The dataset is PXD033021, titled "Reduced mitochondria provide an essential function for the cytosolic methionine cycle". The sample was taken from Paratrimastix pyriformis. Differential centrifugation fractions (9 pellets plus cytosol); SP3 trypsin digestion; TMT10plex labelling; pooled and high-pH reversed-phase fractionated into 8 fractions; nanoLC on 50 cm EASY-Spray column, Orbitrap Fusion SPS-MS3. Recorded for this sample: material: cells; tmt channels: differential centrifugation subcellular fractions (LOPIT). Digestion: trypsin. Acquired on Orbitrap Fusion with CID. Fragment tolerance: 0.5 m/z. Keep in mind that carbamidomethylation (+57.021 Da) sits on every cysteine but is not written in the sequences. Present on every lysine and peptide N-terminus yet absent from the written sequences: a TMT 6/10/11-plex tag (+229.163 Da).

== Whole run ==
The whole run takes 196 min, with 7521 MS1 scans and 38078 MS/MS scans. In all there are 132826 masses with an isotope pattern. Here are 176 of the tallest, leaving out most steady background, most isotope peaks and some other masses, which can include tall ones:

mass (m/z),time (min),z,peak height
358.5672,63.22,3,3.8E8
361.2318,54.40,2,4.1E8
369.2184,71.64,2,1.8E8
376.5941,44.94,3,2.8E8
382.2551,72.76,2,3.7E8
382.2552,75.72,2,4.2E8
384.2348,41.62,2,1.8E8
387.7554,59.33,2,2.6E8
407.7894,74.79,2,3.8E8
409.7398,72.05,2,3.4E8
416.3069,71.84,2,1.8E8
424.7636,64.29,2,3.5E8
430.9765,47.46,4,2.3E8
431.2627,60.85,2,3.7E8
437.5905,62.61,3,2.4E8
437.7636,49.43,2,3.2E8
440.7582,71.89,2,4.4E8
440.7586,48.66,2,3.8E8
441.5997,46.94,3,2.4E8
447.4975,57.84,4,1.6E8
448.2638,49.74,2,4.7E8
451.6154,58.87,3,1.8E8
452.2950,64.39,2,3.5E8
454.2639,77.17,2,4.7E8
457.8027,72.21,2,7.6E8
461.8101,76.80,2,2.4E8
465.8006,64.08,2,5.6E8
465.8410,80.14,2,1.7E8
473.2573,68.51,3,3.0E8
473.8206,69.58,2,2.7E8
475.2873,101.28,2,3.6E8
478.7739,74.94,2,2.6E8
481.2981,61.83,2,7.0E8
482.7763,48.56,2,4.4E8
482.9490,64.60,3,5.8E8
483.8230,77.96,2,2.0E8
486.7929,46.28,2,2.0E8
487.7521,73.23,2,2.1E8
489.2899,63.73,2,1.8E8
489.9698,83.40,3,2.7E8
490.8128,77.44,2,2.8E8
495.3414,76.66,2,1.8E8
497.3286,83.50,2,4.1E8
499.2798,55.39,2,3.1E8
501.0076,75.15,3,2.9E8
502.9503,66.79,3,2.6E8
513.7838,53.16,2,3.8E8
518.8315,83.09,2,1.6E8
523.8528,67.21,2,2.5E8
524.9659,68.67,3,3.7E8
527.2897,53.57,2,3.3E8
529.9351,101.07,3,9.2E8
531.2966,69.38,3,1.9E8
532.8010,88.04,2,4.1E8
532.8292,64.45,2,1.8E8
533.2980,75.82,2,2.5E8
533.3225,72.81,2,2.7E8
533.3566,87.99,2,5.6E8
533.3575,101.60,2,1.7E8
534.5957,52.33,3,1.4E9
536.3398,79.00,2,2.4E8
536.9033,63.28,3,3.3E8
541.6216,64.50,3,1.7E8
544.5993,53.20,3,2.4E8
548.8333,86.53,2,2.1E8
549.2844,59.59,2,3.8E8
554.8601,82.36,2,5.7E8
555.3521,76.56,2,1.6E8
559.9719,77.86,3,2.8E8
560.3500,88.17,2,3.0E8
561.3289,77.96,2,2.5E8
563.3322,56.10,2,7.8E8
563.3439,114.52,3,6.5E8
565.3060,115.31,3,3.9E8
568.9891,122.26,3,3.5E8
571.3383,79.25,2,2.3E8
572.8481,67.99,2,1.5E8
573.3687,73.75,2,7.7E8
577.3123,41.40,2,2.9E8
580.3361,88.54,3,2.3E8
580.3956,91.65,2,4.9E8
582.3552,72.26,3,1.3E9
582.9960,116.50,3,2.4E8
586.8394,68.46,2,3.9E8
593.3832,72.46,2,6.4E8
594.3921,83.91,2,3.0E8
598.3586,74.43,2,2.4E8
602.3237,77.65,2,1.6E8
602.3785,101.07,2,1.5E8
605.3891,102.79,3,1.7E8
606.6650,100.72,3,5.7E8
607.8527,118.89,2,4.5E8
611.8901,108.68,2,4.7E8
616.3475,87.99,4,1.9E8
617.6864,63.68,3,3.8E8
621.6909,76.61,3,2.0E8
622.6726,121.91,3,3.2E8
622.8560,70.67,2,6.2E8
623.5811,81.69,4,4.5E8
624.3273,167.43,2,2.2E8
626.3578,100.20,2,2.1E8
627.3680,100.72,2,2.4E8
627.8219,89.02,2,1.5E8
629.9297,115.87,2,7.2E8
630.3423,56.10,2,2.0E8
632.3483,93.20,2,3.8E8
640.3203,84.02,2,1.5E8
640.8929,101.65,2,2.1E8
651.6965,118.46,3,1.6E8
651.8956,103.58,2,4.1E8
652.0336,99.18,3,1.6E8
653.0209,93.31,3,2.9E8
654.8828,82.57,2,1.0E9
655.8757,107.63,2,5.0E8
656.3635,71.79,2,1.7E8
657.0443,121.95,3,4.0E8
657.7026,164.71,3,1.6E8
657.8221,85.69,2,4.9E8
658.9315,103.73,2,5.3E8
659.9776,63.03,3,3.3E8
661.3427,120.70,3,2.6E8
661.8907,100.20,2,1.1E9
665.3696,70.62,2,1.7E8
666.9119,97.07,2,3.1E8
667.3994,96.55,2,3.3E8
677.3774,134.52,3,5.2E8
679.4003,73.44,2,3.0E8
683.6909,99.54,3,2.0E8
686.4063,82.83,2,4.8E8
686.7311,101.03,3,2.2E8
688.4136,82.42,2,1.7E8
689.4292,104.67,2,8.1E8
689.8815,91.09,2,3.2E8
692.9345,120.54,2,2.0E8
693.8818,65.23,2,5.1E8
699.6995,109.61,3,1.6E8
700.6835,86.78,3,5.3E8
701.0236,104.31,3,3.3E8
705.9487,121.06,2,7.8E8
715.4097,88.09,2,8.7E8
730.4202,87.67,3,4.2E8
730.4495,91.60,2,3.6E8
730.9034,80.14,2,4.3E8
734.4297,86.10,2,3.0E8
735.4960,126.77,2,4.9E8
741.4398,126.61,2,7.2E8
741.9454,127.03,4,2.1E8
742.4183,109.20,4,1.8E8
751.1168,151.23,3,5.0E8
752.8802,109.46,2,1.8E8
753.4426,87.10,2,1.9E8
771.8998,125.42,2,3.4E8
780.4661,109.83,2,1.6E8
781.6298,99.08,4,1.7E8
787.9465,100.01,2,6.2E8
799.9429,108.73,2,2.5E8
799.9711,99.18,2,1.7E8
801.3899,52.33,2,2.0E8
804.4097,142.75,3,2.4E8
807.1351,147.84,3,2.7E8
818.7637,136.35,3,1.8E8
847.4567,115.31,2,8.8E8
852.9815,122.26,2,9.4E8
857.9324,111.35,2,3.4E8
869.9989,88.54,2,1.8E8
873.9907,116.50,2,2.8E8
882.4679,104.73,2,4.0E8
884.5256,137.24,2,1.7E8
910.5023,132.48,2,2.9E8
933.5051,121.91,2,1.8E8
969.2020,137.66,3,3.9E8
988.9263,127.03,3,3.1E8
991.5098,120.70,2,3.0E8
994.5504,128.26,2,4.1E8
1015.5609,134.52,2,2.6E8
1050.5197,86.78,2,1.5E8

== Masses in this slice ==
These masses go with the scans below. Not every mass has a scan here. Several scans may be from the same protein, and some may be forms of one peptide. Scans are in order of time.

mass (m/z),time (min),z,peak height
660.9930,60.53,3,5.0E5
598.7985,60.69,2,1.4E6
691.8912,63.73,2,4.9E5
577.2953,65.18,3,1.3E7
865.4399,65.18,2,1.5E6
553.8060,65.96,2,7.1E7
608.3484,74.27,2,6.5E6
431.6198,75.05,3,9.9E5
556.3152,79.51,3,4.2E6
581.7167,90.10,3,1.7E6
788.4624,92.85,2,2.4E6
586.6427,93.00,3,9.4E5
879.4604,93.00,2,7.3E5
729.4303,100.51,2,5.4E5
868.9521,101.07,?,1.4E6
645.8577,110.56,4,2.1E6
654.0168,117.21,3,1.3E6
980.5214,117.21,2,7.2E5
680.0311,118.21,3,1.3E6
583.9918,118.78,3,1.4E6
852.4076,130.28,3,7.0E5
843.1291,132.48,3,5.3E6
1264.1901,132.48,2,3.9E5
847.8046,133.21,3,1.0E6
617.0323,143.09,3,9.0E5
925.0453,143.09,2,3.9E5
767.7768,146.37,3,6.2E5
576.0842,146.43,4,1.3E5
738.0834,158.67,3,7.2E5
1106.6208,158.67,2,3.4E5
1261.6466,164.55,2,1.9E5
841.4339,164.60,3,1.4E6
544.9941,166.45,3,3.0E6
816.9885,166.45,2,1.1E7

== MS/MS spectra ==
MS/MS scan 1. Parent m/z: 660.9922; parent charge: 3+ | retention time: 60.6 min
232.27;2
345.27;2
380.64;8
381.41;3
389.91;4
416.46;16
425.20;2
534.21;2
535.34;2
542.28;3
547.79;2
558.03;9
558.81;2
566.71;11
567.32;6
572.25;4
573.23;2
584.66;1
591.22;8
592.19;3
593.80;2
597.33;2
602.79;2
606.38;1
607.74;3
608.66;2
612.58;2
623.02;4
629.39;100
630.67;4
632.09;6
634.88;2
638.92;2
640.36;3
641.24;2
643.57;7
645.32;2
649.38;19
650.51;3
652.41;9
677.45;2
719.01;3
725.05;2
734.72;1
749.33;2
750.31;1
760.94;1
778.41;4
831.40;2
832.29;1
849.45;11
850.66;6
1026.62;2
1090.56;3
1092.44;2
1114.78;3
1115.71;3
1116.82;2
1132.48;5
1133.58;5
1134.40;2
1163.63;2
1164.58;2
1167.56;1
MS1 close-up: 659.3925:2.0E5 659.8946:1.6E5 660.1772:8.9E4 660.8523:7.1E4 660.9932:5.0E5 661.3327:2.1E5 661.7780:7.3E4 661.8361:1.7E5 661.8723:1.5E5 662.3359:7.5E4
Hits:
* AYAAATAPTNTQGPM[Oxidation]DR 0.99
Peak annotations:
416.46  b7-18^2
535.34  b3
558.03  y10-18^2 or y10-17^2
566.71  y10^2
572.25  b10-18^2
591.22  y5
592.19  y5+i
632.09  b11^2
649.38  a5
677.45  b5
778.41  b6
849.45  b7
1132.48  y10
1133.58  y10+i

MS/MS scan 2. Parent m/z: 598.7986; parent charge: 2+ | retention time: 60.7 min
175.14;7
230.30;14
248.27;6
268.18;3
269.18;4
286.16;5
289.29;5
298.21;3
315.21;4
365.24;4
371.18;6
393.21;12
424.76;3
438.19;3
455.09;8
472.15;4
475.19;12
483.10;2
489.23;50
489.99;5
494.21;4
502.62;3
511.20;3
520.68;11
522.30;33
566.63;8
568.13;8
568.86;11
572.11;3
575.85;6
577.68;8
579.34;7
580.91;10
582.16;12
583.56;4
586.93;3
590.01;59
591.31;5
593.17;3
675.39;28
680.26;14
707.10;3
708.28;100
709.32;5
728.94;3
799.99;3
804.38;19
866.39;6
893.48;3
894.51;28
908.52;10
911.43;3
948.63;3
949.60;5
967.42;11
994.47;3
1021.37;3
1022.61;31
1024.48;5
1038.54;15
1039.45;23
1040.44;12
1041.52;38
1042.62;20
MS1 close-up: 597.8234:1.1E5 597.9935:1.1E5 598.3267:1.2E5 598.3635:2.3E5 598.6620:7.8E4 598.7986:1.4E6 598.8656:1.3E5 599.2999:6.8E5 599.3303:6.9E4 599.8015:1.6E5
Hits:
* YEGEWQR 0.99
Peak annotations:
175.14  y1
286.16  y2-17
365.24  a1
393.21  b1
489.23  y3
494.21  a2
522.30  b2
579.34  b3
590.01  parent-18^2
675.39  y5
708.28  b4
709.32  b4+i
804.38  y6
894.51  b5
994.47  a6
1022.61  b6

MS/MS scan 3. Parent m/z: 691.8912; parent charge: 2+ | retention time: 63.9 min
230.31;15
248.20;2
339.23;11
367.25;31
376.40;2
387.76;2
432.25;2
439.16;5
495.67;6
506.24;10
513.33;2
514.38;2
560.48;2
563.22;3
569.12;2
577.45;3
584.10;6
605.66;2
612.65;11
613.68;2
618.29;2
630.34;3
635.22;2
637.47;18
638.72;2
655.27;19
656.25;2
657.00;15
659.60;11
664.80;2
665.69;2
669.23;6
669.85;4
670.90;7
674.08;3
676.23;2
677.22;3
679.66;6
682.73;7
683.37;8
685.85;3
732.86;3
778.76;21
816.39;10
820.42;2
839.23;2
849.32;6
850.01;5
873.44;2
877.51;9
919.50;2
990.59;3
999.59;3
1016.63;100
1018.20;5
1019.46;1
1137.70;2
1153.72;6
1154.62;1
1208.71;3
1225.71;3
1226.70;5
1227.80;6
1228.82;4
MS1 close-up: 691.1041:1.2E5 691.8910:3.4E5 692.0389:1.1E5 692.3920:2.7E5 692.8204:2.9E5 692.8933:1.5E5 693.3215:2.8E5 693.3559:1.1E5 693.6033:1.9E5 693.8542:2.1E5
Hits:
* HPVNAELFAR 0.99
Peak annotations:
339.23  a1
367.25  b1
506.24  y4
563.22  b3
659.60  b4-18
677.22  b4
877.51  b6
919.50  y8
990.59  b7
999.59  y9-17
1016.63  y9
1137.70  b8
1208.71  b9

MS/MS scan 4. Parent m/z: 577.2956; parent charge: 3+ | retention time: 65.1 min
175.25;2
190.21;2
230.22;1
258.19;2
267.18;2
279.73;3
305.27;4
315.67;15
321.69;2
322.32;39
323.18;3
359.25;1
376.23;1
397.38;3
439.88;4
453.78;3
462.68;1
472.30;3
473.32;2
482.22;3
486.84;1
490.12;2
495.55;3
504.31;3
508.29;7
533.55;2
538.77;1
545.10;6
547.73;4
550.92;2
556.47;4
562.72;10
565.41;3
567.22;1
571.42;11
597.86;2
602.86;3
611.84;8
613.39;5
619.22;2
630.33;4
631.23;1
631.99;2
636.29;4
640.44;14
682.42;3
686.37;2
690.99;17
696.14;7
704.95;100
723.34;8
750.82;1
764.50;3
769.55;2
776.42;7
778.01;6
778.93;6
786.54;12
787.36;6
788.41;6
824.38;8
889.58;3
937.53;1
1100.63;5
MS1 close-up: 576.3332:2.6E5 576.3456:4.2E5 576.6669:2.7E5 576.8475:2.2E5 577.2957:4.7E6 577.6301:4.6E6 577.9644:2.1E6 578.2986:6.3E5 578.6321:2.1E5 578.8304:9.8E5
Hits:
* ERDYLTSQGEFR 0.99
Peak annotations:
175.25  y1
305.27  y2-17
315.67  b3^2
322.32  y2
359.25  b1
397.38  b4^2
453.78  b5^2
504.31  b6^2
508.29  y4
547.73  b7^2
571.42  parent-18^3
602.86  b8-18^2
611.84  b8^2
613.39  b3-17
630.33  b3
631.23  b3+i
636.29  y5
640.44  b9^2
686.37  y11^2
704.95  b10^2
723.34  y6
776.42  b4-17
824.38  y7
889.58  b5-17
937.53  y8
1100.63  y9

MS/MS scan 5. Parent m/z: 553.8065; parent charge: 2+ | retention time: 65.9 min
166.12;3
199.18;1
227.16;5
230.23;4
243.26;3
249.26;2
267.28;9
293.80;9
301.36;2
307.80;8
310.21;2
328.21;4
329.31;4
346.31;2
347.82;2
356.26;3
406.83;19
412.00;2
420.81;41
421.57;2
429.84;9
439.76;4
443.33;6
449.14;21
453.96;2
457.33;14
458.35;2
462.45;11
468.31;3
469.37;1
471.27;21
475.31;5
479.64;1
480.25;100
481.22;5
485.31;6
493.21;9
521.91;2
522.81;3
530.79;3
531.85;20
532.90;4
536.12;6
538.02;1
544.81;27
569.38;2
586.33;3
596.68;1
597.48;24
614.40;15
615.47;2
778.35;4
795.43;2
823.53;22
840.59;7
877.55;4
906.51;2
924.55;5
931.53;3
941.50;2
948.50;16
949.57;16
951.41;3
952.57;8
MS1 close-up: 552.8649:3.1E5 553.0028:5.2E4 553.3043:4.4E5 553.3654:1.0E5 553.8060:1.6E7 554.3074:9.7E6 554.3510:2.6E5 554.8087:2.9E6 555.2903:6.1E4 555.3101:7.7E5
Hits:
* VREPETF 0.99
Peak annotations:
166.12  y1
267.28  y2
329.31  b1
420.81  b5^2
457.33  a2
468.31  b2-17
471.27  b6^2
475.31  y4-18
485.31  b2
493.21  y4
544.81  parent-18^2
586.33  a3
597.48  b3-17
614.40  b3
615.47  b3+i
778.35  y6
823.53  b5-17
840.59  b5
924.55  b6-17
941.50  b6

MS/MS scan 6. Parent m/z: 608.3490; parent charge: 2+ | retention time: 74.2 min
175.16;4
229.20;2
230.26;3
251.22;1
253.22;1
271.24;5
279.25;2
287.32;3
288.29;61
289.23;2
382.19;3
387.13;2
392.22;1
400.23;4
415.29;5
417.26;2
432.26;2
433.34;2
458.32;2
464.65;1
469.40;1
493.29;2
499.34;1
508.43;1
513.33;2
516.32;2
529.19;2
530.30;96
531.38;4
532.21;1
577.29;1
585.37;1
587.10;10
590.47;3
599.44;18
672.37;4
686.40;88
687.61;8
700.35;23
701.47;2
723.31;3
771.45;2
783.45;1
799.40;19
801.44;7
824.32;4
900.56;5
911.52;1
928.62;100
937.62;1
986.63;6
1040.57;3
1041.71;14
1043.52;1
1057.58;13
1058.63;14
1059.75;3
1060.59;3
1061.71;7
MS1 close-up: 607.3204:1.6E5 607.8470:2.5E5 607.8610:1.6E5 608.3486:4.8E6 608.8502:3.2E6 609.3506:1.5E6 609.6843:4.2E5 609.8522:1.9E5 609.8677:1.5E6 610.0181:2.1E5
Hits:
* GQDGIVELR 0.99
Peak annotations:
175.16  y1
271.24  y2-17
287.32  b1
288.29  y2
400.23  y3-17
415.29  b2
417.26  y3
516.32  y4
530.30  b3
531.38  b3+i
599.44  parent-18^2
672.37  a5
686.40  y6
700.35  b5
701.47  b5+i
799.40  b6
801.44  y7
900.56  a7
928.62  b7
1041.71  b8

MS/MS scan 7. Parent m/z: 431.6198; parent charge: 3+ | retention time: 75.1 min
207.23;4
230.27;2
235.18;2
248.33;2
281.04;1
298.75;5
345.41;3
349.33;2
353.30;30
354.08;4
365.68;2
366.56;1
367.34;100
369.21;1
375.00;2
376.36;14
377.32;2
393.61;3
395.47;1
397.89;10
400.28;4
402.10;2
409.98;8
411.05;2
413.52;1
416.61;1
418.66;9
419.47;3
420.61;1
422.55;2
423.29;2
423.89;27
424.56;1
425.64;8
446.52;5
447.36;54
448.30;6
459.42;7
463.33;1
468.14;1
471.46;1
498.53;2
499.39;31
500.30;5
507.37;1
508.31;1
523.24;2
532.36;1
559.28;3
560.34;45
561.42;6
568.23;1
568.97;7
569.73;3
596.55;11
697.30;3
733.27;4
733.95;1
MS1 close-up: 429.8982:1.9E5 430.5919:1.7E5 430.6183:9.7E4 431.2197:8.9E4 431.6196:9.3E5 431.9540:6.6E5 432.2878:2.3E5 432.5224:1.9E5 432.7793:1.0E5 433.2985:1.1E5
Hits:
* GIVPHLAK 0.99
Peak annotations:
367.34  b5^2
376.36  y1
377.32  y1+i
397.89  y5^2
400.28  b2
423.89  b6^2
447.36  y2
448.30  y2+i
459.42  b7^2
499.39  b3
500.30  b3+i
560.34  y3
561.42  y3+i
596.55  b4

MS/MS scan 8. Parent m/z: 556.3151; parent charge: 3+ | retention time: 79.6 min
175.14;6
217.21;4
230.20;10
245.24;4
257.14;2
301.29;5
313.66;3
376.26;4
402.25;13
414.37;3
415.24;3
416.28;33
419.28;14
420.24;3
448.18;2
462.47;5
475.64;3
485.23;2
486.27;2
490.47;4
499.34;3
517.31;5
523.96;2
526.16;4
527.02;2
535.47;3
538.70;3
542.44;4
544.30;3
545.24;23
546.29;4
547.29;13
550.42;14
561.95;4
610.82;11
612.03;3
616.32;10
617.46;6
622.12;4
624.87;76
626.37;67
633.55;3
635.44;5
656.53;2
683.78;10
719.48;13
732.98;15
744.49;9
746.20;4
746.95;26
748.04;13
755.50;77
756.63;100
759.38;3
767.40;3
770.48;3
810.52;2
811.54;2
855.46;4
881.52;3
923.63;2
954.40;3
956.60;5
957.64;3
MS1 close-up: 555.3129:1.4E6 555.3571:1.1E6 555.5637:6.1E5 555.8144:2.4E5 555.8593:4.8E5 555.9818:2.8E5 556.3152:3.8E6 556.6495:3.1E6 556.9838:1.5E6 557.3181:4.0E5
Hits:
* ADEAQFKPFR 0.99
Peak annotations:
175.14  y1
301.29  b1
402.25  y3-17
416.28  b2
419.28  y3
420.24  y3+i
462.47  y5^2
545.24  b3
546.29  b3+i
550.42  parent-18^3
561.95  y7^2
616.32  b4
624.87  b7^2
626.37  y8^2
683.78  y9^2
744.49  b5
746.95  b9^2
923.63  y5

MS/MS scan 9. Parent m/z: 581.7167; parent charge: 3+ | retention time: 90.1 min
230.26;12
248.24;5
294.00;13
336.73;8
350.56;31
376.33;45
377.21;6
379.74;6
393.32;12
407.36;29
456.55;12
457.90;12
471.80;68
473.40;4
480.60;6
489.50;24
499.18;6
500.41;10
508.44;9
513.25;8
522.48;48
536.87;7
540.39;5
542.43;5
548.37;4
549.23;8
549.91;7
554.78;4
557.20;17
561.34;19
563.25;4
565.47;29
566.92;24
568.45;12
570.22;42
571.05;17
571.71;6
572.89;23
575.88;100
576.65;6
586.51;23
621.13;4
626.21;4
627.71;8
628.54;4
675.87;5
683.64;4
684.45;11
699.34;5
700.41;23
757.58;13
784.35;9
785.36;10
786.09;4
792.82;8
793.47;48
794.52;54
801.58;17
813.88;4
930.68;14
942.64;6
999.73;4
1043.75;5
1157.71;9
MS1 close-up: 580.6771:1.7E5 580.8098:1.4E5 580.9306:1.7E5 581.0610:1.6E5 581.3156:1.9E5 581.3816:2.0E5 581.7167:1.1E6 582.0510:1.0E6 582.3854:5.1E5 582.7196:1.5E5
Hits:
* KLLETNPLK 0.99
Peak annotations:
294.00  y3^2
350.56  y4^2 or b2^2
376.33  y1
377.21  y1+i
407.36  b3^2
471.80  b4^2
489.50  y2
522.48  y7^2 or b5^2
568.45  y3-18
575.88  parent-18^3
586.51  y3
684.45  b8^2
700.41  y4 or b2
801.58  y5
930.68  y6
942.64  b4
1157.71  b6

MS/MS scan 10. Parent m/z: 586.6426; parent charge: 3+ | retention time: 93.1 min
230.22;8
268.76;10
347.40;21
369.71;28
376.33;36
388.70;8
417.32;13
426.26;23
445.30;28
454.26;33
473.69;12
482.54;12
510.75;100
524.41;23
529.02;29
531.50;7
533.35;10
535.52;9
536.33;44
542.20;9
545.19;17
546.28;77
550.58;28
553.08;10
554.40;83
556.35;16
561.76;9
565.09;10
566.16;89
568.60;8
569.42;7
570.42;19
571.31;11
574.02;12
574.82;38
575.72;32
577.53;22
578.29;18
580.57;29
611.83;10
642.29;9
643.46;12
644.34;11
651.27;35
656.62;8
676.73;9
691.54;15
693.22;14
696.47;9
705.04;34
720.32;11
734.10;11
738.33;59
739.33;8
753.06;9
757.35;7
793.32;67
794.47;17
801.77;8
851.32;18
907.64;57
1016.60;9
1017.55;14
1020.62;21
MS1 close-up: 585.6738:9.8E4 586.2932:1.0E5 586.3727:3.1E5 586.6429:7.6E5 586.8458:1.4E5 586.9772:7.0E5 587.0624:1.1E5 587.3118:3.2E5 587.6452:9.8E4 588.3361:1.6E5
Hits:
* GQDYTLLSDCK 0.99
Peak annotations:
268.76  y2^2
369.71  y4^2
376.33  y1
388.70  b5-18^2
426.26  y5^2
445.30  b6-18^2
454.26  b6^2
510.75  b7^2
533.35  y7^2
536.33  y2
554.40  b8^2
611.83  b9^2
651.27  y3
693.22  b4
720.32  y4-18
738.33  y4
739.33  y4+i
851.32  y5
907.64  b6
1020.62  b7

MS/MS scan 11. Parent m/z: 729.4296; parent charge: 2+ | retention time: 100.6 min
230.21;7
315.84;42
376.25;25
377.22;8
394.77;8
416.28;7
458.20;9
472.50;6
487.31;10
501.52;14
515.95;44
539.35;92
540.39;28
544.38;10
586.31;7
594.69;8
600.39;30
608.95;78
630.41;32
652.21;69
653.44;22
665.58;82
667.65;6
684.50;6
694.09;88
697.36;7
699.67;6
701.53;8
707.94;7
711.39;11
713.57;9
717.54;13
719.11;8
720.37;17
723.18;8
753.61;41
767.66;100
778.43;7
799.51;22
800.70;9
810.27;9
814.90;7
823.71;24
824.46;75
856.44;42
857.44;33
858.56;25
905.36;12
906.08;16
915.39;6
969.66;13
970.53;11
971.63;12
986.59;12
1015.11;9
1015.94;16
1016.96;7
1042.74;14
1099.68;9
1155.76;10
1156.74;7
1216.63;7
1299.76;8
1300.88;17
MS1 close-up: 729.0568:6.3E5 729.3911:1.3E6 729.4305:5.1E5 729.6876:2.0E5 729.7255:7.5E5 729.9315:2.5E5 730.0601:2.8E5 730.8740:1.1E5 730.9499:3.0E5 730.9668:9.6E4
Hits:
* ADSPITATLLAR 0.35
* something else 0.65
Peak annotations:
416.28  b2
472.50  y4
600.39  b4
713.57  b5
720.37  parent-18^2
986.59  b8
1042.74  y10
1099.68  b9

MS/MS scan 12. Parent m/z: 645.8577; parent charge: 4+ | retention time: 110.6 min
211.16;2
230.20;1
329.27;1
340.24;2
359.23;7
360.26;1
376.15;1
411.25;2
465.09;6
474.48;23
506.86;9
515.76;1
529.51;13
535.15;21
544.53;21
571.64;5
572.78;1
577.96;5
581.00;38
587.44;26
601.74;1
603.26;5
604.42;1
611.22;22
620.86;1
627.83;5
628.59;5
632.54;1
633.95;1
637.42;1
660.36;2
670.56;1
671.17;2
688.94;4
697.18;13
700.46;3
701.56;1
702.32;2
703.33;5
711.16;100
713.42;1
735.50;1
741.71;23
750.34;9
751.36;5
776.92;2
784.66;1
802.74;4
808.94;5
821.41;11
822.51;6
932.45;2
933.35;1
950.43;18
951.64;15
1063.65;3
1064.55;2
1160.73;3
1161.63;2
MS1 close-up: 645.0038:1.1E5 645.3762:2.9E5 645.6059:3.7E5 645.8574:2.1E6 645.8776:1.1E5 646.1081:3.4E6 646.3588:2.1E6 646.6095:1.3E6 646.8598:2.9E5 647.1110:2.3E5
Hits:
* VLEEKPEHPLEAFEDIAR 0.99
Peak annotations:
329.27  b1
359.23  y3
360.26  y3+i
506.86  b9^3
529.51  b5^2
544.53  b10^3
577.96  b6^2
581.00  y10^2
587.44  b11^3
603.26  y5
604.42  y5+i
611.22  b12^3
627.83  y14^3
700.46  b4
701.56  b4+i
711.16  b8^2
741.71  b15^3
750.34  y6
751.36  y6+i
821.41  y7
822.51  y7+i
950.43  y8
1063.65  y9
1064.55  y9+i
1160.73  y10
1161.63  y10+i

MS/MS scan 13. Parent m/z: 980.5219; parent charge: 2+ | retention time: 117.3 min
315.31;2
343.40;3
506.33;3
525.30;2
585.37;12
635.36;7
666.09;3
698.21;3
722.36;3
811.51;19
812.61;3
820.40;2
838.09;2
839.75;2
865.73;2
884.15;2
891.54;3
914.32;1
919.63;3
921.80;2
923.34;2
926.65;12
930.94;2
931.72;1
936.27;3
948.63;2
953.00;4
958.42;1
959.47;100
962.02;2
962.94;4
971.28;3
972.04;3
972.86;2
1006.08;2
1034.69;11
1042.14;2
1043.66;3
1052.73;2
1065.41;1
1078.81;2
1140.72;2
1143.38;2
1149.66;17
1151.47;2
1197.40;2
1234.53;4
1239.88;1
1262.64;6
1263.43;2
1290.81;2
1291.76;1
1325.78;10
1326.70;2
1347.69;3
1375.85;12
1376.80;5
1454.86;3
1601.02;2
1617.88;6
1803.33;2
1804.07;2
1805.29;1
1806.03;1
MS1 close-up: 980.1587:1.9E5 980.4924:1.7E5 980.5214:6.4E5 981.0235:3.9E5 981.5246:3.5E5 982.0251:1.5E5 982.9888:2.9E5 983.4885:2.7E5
Hits:
* LYEGQVDDLLPQGAGR 0.99
Peak annotations:
343.40  b1
506.33  b2
585.37  y6
635.36  b3
811.51  y8
812.61  y8+i
891.54  a6
919.63  b6
926.65  y9
1034.69  b7
1149.66  b8
1262.64  b9
1325.78  y13
1326.70  y13+i
1347.69  a10
1375.85  b10
1376.80  b10+i
1617.88  y15

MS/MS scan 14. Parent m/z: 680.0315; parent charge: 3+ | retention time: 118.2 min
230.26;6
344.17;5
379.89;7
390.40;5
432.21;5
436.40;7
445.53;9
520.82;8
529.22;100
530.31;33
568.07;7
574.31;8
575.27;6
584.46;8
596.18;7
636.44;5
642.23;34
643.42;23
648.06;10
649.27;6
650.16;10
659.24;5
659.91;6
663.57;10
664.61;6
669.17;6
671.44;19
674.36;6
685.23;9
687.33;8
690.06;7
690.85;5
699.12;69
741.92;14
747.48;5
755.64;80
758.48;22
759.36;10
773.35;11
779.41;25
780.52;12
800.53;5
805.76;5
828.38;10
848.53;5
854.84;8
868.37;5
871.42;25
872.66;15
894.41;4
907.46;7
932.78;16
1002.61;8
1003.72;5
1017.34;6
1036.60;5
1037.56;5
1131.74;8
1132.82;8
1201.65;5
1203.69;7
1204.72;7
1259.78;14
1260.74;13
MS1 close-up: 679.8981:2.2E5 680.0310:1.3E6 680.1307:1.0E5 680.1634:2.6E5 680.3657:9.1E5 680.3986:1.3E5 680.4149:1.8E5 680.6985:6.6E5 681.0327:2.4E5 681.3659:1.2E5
Hits:
* ICAIALMEQHLPGAER 0.99
Peak annotations:
432.21  y4
529.22  y5
530.31  y5+i
574.31  b3
584.46  y10^2
642.23  y6
687.33  b4
699.12  b10^2
755.64  b11^2
758.48  b5
759.36  b5+i
779.41  y7
780.52  y7+i
848.53  y15^2
871.42  b6
907.46  y8
932.78  b15^2
1002.61  b7
1003.72  b7+i
1036.60  y9
1131.74  b8
1259.78  b9
1260.74  b9+i

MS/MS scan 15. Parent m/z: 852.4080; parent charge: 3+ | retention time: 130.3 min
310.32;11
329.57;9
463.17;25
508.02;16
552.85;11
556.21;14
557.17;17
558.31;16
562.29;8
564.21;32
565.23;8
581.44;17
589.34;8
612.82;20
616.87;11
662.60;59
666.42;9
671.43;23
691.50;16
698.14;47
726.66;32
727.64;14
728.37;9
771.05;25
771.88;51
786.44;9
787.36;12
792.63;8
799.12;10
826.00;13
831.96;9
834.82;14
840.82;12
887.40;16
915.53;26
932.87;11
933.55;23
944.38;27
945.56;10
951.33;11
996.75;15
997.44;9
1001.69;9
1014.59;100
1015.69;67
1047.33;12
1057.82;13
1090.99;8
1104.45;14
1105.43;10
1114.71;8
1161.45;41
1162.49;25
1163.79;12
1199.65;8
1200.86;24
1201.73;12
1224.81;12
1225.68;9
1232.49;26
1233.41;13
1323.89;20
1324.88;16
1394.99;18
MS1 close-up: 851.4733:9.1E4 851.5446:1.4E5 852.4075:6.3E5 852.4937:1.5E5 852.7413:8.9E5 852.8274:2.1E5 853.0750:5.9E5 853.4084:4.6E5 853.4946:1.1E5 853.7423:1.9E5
Hits:
* WELEQVPLVAGCGCYTCQR 0.99
Peak annotations:
463.17  y3
552.85  y8^2
564.21  y4
565.23  y4+i
581.44  y9^2
616.87  y10^2
662.60  b9^2
666.42  y11^2
698.14  b10^2
726.66  b11^2
787.36  b4
826.00  b13-18^2
887.40  y6
915.53  b5
944.38  y7
945.56  y7+i
996.75  b15^2
1014.59  b6
1015.69  b6+i
1047.33  b16^2
1104.45  y8
1105.43  y8+i
1161.45  y9
1162.49  y9+i
1224.81  b8
1225.68  b8+i
1232.49  y10
1233.41  y10+i
1323.89  b9
1324.88  b9+i

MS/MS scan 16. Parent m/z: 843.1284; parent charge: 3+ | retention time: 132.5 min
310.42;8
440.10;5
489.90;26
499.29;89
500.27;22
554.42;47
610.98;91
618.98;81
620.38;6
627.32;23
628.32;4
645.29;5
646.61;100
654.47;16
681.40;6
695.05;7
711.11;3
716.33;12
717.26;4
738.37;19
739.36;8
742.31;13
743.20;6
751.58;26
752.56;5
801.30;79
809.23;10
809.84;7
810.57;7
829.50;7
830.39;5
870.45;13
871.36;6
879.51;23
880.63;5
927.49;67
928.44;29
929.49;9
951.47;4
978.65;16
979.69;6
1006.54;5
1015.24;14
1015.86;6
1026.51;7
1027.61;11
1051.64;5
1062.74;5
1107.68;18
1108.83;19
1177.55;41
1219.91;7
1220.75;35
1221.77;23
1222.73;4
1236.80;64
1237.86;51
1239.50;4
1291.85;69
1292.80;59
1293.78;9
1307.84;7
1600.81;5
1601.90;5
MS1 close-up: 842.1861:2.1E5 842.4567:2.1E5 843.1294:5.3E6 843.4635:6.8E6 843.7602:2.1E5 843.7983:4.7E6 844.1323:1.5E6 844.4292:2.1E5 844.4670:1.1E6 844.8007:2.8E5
Hits:
* ASLGSAYVEIAPLVGQDQPQVR 0.99
Peak annotations:
489.90  b8^2
499.29  y4
500.27  y4+i
554.42  b9^2
610.98  b10^2
618.98  y11^2
627.32  y5
628.32  y5+i
646.61  b11^2
654.47  y12^2
695.05  b12^2
711.11  y13^2
742.31  y6
743.20  y6+i
751.58  b13^2
801.30  b14^2
829.50  b15^2
870.45  y7
871.36  y7+i
879.51  b7
880.63  b7+i
927.49  y8
928.44  y8+i
978.65  b8
979.69  b8+i
1015.24  b18^2
1026.51  y9
1107.68  b9
1177.55  b21^2
1220.75  b10
1221.77  b10+i
1236.80  y11
1237.86  y11+i
1291.85  b11
1292.80  b11+i
1307.84  y12

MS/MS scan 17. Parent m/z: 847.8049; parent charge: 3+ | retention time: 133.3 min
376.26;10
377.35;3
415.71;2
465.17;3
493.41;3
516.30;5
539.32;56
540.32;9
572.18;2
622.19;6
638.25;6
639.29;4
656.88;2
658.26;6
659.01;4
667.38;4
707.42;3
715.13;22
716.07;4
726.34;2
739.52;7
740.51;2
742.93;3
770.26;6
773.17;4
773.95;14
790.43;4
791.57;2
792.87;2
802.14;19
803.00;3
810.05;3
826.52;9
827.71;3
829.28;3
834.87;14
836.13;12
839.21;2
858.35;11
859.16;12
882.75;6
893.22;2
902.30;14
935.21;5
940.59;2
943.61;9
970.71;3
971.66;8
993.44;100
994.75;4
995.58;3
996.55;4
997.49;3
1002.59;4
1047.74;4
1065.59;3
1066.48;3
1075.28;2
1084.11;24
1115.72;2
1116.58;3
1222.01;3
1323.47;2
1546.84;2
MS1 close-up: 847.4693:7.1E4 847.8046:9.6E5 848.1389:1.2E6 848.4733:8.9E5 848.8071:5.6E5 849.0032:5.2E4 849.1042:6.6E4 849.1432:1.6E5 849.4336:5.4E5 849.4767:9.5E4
Hits:
* GGATPGEAAQYTLVGLSTVYK 0.90
Peak annotations:
376.26  y1
377.35  y1+i
516.30  b4
539.32  y2
540.32  y2+i
667.38  b12^2
715.13  b13-18^2
739.52  y4
740.51  y4+i
802.14  b15^2
826.52  y5
827.71  y5+i
858.35  b16^2
902.30  b17^2
943.61  b18-18^2
993.44  b19-18^2
996.55  y7
997.49  y7+i

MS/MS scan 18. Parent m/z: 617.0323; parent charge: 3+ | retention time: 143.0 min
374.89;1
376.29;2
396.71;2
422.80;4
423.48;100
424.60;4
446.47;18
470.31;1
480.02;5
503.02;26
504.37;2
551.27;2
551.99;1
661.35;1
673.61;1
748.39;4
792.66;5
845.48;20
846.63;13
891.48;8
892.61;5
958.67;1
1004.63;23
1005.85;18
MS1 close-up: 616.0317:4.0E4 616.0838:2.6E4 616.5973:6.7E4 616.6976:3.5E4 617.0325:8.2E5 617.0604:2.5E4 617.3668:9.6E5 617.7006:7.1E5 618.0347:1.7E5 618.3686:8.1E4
Hits:
* RQFMVLPPFQK 0.90
Peak annotations:
376.29  y1
423.48  y5^2
446.47  b5^2
480.02  y6^2
503.02  b6^2
504.37  y2
748.39  y4
845.48  y5
846.63  y5+i
891.48  b5
892.61  b5+i
958.67  y6
1004.63  b6

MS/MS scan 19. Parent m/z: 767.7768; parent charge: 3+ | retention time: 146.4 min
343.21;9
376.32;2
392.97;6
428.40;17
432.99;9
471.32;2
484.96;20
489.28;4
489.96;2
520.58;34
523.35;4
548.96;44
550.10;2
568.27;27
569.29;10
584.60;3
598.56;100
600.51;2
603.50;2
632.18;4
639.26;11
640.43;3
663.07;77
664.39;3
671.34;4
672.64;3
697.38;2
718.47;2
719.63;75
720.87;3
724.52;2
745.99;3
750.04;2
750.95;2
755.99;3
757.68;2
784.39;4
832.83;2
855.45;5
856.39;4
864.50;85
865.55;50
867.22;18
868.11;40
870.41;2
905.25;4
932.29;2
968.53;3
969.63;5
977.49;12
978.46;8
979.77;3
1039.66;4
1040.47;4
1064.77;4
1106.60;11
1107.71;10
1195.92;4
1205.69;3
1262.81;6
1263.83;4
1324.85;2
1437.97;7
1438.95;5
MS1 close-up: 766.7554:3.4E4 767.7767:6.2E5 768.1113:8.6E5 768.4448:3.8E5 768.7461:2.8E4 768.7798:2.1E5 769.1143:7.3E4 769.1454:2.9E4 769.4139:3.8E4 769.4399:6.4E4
Hits:
* EVAAALALAGVELPQAPQPAR 0.99
Peak annotations:
343.21  y3
428.40  b7^2
432.99  y8^2
471.32  y4
484.96  b8^2
520.58  b9^2
548.96  b10^2
568.27  y5
569.29  y5+i
598.56  b11^2
600.51  b4
603.50  y11^2
639.26  y6
640.43  y6+i
663.07  b12^2
671.34  b5
719.63  b13^2
784.39  b6
855.45  b7
864.50  y8
865.55  y8+i
867.22  b16^2
968.53  b8
977.49  y9
978.46  y9+i
1039.66  b9
1106.60  y10
1195.92  b11
1205.69  y11
1262.81  y12
1263.83  y12+i
1324.85  b12
1437.97  b13
1438.95  b13+i

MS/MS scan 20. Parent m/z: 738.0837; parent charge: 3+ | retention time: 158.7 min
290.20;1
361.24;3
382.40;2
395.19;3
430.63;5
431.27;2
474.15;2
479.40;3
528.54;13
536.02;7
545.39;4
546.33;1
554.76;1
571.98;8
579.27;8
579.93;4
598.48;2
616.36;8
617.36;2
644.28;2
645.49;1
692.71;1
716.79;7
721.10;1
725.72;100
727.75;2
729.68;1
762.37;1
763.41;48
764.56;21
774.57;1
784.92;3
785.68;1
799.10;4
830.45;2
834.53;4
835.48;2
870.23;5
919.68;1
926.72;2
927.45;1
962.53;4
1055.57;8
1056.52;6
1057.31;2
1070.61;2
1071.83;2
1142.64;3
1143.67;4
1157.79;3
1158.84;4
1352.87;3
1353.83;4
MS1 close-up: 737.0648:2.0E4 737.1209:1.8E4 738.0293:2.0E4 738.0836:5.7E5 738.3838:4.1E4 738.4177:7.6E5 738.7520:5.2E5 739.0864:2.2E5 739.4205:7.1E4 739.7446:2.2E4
Hits:
* SISVFPPLSPQWVALADR 0.99
Peak annotations:
361.24  y3
474.15  y4
528.54  y9^2
545.39  y5
546.33  y5+i
571.98  y10^2
579.27  b9^2
616.36  b4
617.36  b4+i
644.28  y6
725.72  y13^2
763.41  b5
764.56  b5+i
784.92  b12^2
799.10  y14^2
834.53  b13^2
870.23  b14^2
926.72  b15^2
1055.57  y9
1056.52  y9+i
1070.61  b8
1142.64  y10
1157.79  b9
1352.87  y12

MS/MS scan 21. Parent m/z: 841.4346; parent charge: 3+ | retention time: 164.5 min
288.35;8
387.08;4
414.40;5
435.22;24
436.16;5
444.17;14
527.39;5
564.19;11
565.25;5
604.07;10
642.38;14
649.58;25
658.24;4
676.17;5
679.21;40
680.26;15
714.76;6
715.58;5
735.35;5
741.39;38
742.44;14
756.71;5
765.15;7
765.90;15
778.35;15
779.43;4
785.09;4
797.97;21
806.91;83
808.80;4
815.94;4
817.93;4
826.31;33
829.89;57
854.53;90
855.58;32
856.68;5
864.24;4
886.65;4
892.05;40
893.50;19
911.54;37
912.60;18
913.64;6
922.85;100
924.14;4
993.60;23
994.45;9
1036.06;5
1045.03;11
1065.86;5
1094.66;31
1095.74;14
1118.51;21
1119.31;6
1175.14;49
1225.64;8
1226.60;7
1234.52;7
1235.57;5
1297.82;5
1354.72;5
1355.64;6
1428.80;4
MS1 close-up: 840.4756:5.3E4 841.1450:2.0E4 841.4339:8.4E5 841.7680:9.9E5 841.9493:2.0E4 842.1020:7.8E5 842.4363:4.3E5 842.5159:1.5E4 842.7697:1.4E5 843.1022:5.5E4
Hits:
* ALLDVIGPCEMTTNVDEFLR 0.99
Peak annotations:
435.22  y3
436.16  y3+i
527.39  b3
564.19  y4
565.25  y4+i
642.38  b4
649.58  b10^2
679.21  y5
680.26  y5+i
714.76  b11^2
741.39  b5
742.44  b5+i
778.35  y6
779.43  y6+i
815.94  b13^2
854.53  b6
855.58  b6+i
893.50  b7-18
911.54  b7
912.60  b7+i
922.85  b15^2
993.60  y8
994.45  y8+i
1094.66  y9
1095.74  y9+i
1118.51  b18^2
1225.64  y10
1226.60  y10+i
1354.72  y11
1428.80  b11

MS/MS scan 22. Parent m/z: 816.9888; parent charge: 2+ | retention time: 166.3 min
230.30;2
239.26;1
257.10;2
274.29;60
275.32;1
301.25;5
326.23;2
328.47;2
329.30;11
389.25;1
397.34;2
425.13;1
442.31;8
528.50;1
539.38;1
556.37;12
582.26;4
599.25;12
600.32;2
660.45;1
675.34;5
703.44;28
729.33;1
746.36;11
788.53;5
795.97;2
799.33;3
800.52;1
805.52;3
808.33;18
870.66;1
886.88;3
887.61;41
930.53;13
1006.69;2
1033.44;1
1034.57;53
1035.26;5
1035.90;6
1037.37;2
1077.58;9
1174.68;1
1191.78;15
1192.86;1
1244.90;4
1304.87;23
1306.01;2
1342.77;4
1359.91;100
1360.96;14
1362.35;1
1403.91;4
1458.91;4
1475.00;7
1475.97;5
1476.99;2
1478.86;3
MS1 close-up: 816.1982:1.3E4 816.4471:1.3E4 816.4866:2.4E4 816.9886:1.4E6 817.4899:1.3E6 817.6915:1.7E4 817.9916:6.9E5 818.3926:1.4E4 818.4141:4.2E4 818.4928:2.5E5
Hits:
* VLNFLAFPIDVR 0.99
Peak annotations:
274.29  y2
301.25  a1
329.30  b1
389.25  y3
442.31  b2
556.37  b3
582.26  y5-17
599.25  y5
600.32  y5+i
675.34  a4
703.44  b4
746.36  y6
788.53  a5
808.33  parent-18^2
887.61  b6
930.53  y8
1006.69  a7
1034.57  b7
1077.58  y9
1191.78  y10
1192.86  y10+i
1244.90  b9
1304.87  y11
1306.01  y11+i
1342.77  b10-17
1359.91  b10
1360.96  b10+i
1458.91  b11

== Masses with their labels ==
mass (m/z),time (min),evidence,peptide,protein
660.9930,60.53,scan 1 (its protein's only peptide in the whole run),AYAAATAPTNTQGPM[Oxidation]DR,Uncharacterized protein (A0ABQ8UR65) (rests on one peptide)
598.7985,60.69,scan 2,YEGEWQR,Rho-GAP domain-containing protein (A0ABQ8ULJ9)
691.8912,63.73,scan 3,HPVNAELFAR,Queuine tRNA-ribosyltransferase accessory subunit 2 (A0ABQ8UHU0)
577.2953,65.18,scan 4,ERDYLTSQGEFR,dolichyl-diphosphooligosaccharide--protein glycotransferase (A0ABQ8UQT7)
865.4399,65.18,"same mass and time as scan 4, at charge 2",ERDYLTSQGEFR,dolichyl-diphosphooligosaccharide--protein glycotransferase (A0ABQ8UQT7)
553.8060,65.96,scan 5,VREPETF,dolichyl-diphosphooligosaccharide--protein glycotransferase (A0ABQ8UQT7)
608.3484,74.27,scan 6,GQDGIVELR,Adhesin domain-containing protein (A0ABQ8UMH5)
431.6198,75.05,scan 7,GIVPHLAK,Queuine tRNA-ribosyltransferase accessory subunit 2 (A0ABQ8UHU0)
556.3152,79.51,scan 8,ADEAQFKPFR,histone acetyltransferase (A0ABQ8URD5)
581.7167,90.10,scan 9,KLLETNPLK,Radial spoke head protein 4 A (A0ABQ8U6T1)
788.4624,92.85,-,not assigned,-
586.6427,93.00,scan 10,GQDYTLLSDCK,Adhesin domain-containing protein (A0ABQ8UMH5)
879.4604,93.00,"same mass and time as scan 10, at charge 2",GQDYTLLSDCK,Adhesin domain-containing protein (A0ABQ8UMH5)
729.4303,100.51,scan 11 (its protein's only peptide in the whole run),ADSPITATLLAR (only a guess),"EGF-like domain-containing protein (A0ABQ8UL61), if the peptide is right (rests on one peptide)"
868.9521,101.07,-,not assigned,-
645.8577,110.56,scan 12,VLEEKPEHPLEAFEDIAR,Radial spoke head protein 4 A (A0ABQ8U6T1)
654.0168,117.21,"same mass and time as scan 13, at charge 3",LYEGQVDDLLPQGAGR,Rho-GAP domain-containing protein (A0ABQ8ULJ9)
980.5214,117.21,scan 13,LYEGQVDDLLPQGAGR,Rho-GAP domain-containing protein (A0ABQ8ULJ9)
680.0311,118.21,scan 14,ICAIALMEQHLPGAER,Uncharacterized protein (A0ABQ8UPE0)
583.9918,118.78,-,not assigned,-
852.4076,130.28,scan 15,WELEQVPLVAGCGCYTCQR,Queuine tRNA-ribosyltransferase accessory subunit 2 (A0ABQ8UHU0)
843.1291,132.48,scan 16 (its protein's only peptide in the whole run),ASLGSAYVEIAPLVGQDQPQVR,EF-hand domain-containing protein (A0ABQ8UAP7) (rests on one peptide)
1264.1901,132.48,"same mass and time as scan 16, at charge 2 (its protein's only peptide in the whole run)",ASLGSAYVEIAPLVGQDQPQVR,EF-hand domain-containing protein (A0ABQ8UAP7) (rests on one peptide)
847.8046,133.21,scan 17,GGATPGEAAQYTLVGLSTVYK,histone acetyltransferase (A0ABQ8URD5)
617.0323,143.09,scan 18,RQFMVLPPFQK,histone acetyltransferase (A0ABQ8URD5)
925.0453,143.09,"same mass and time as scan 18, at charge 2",RQFMVLPPFQK,histone acetyltransferase (A0ABQ8URD5)
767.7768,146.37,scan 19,EVAAALALAGVELPQAPQPAR,Rho-GAP domain-containing protein (A0ABQ8ULJ9)
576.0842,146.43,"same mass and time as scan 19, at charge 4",EVAAALALAGVELPQAPQPAR,Rho-GAP domain-containing protein (A0ABQ8ULJ9)
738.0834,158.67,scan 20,SISVFPPLSPQWVALADR,Uncharacterized protein (A0ABQ8UPE0)
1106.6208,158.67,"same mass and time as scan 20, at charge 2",SISVFPPLSPQWVALADR,Uncharacterized protein (A0ABQ8UPE0)
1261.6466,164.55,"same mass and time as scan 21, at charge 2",ALLDVIGPCEMTTNVDEFLR,histone acetyltransferase (A0ABQ8URD5)
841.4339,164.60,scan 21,ALLDVIGPCEMTTNVDEFLR,histone acetyltransferase (A0ABQ8URD5)
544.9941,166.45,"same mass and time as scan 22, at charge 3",VLNFLAFPIDVR,dolichyl-diphosphooligosaccharide--protein glycotransferase (A0ABQ8UQT7)
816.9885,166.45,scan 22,VLNFLAFPIDVR,dolichyl-diphosphooligosaccharide--protein glycotransferase (A0ABQ8UQT7)

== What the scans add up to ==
- Scans 2, 13 and 19: 3 peptides of Rho-GAP domain-containing protein (PAPYR_4921, A0ABQ8ULJ9). These scans cover residues 1416-1431, 1533-1539 and 1712-1732 of its 2177 residues.
- Scans 3, 7 and 15: 3 peptides of Queuine tRNA-ribosyltransferase accessory subunit 2 (PAPYR_5317, A0ABQ8UHU0). These scans cover residues 36-43, 119-128 and 297-315 of its 386 residues.
- Scans 4, 5 and 22: 3 peptides of dolichyl-diphosphooligosaccharide--protein glycotransferase (PAPYR_2101, A0ABQ8UQT7). These scans cover residues 938-949, 1475-1486 and 1555-1561 of its 1561 residues.
- Scans 6 and 10: 2 peptides of Adhesin domain-containing protein (PAPYR_3723, A0ABQ8UMH5). These scans cover residues 310-318 and 358-368 of its 452 residues.
- Scans 8, 17, 18 and 21: 4 peptides of histone acetyltransferase (PAPYR_1805, A0ABQ8URD5). These scans cover residues 81-100, 173-193, 239-249 and 344-353 of its 406 residues.
- Scans 9 and 12: 2 peptides of Radial spoke head protein 4 A (PAPYR_10039, A0ABQ8U6T1). These scans cover residues 181-198 and 319-327 of its 561 residues.
- Scans 14 and 20: 2 peptides of Uncharacterized protein (PAPYR_4684, A0ABQ8UPE0). These scans cover residues 30-47 and 51-66 of its 307 residues.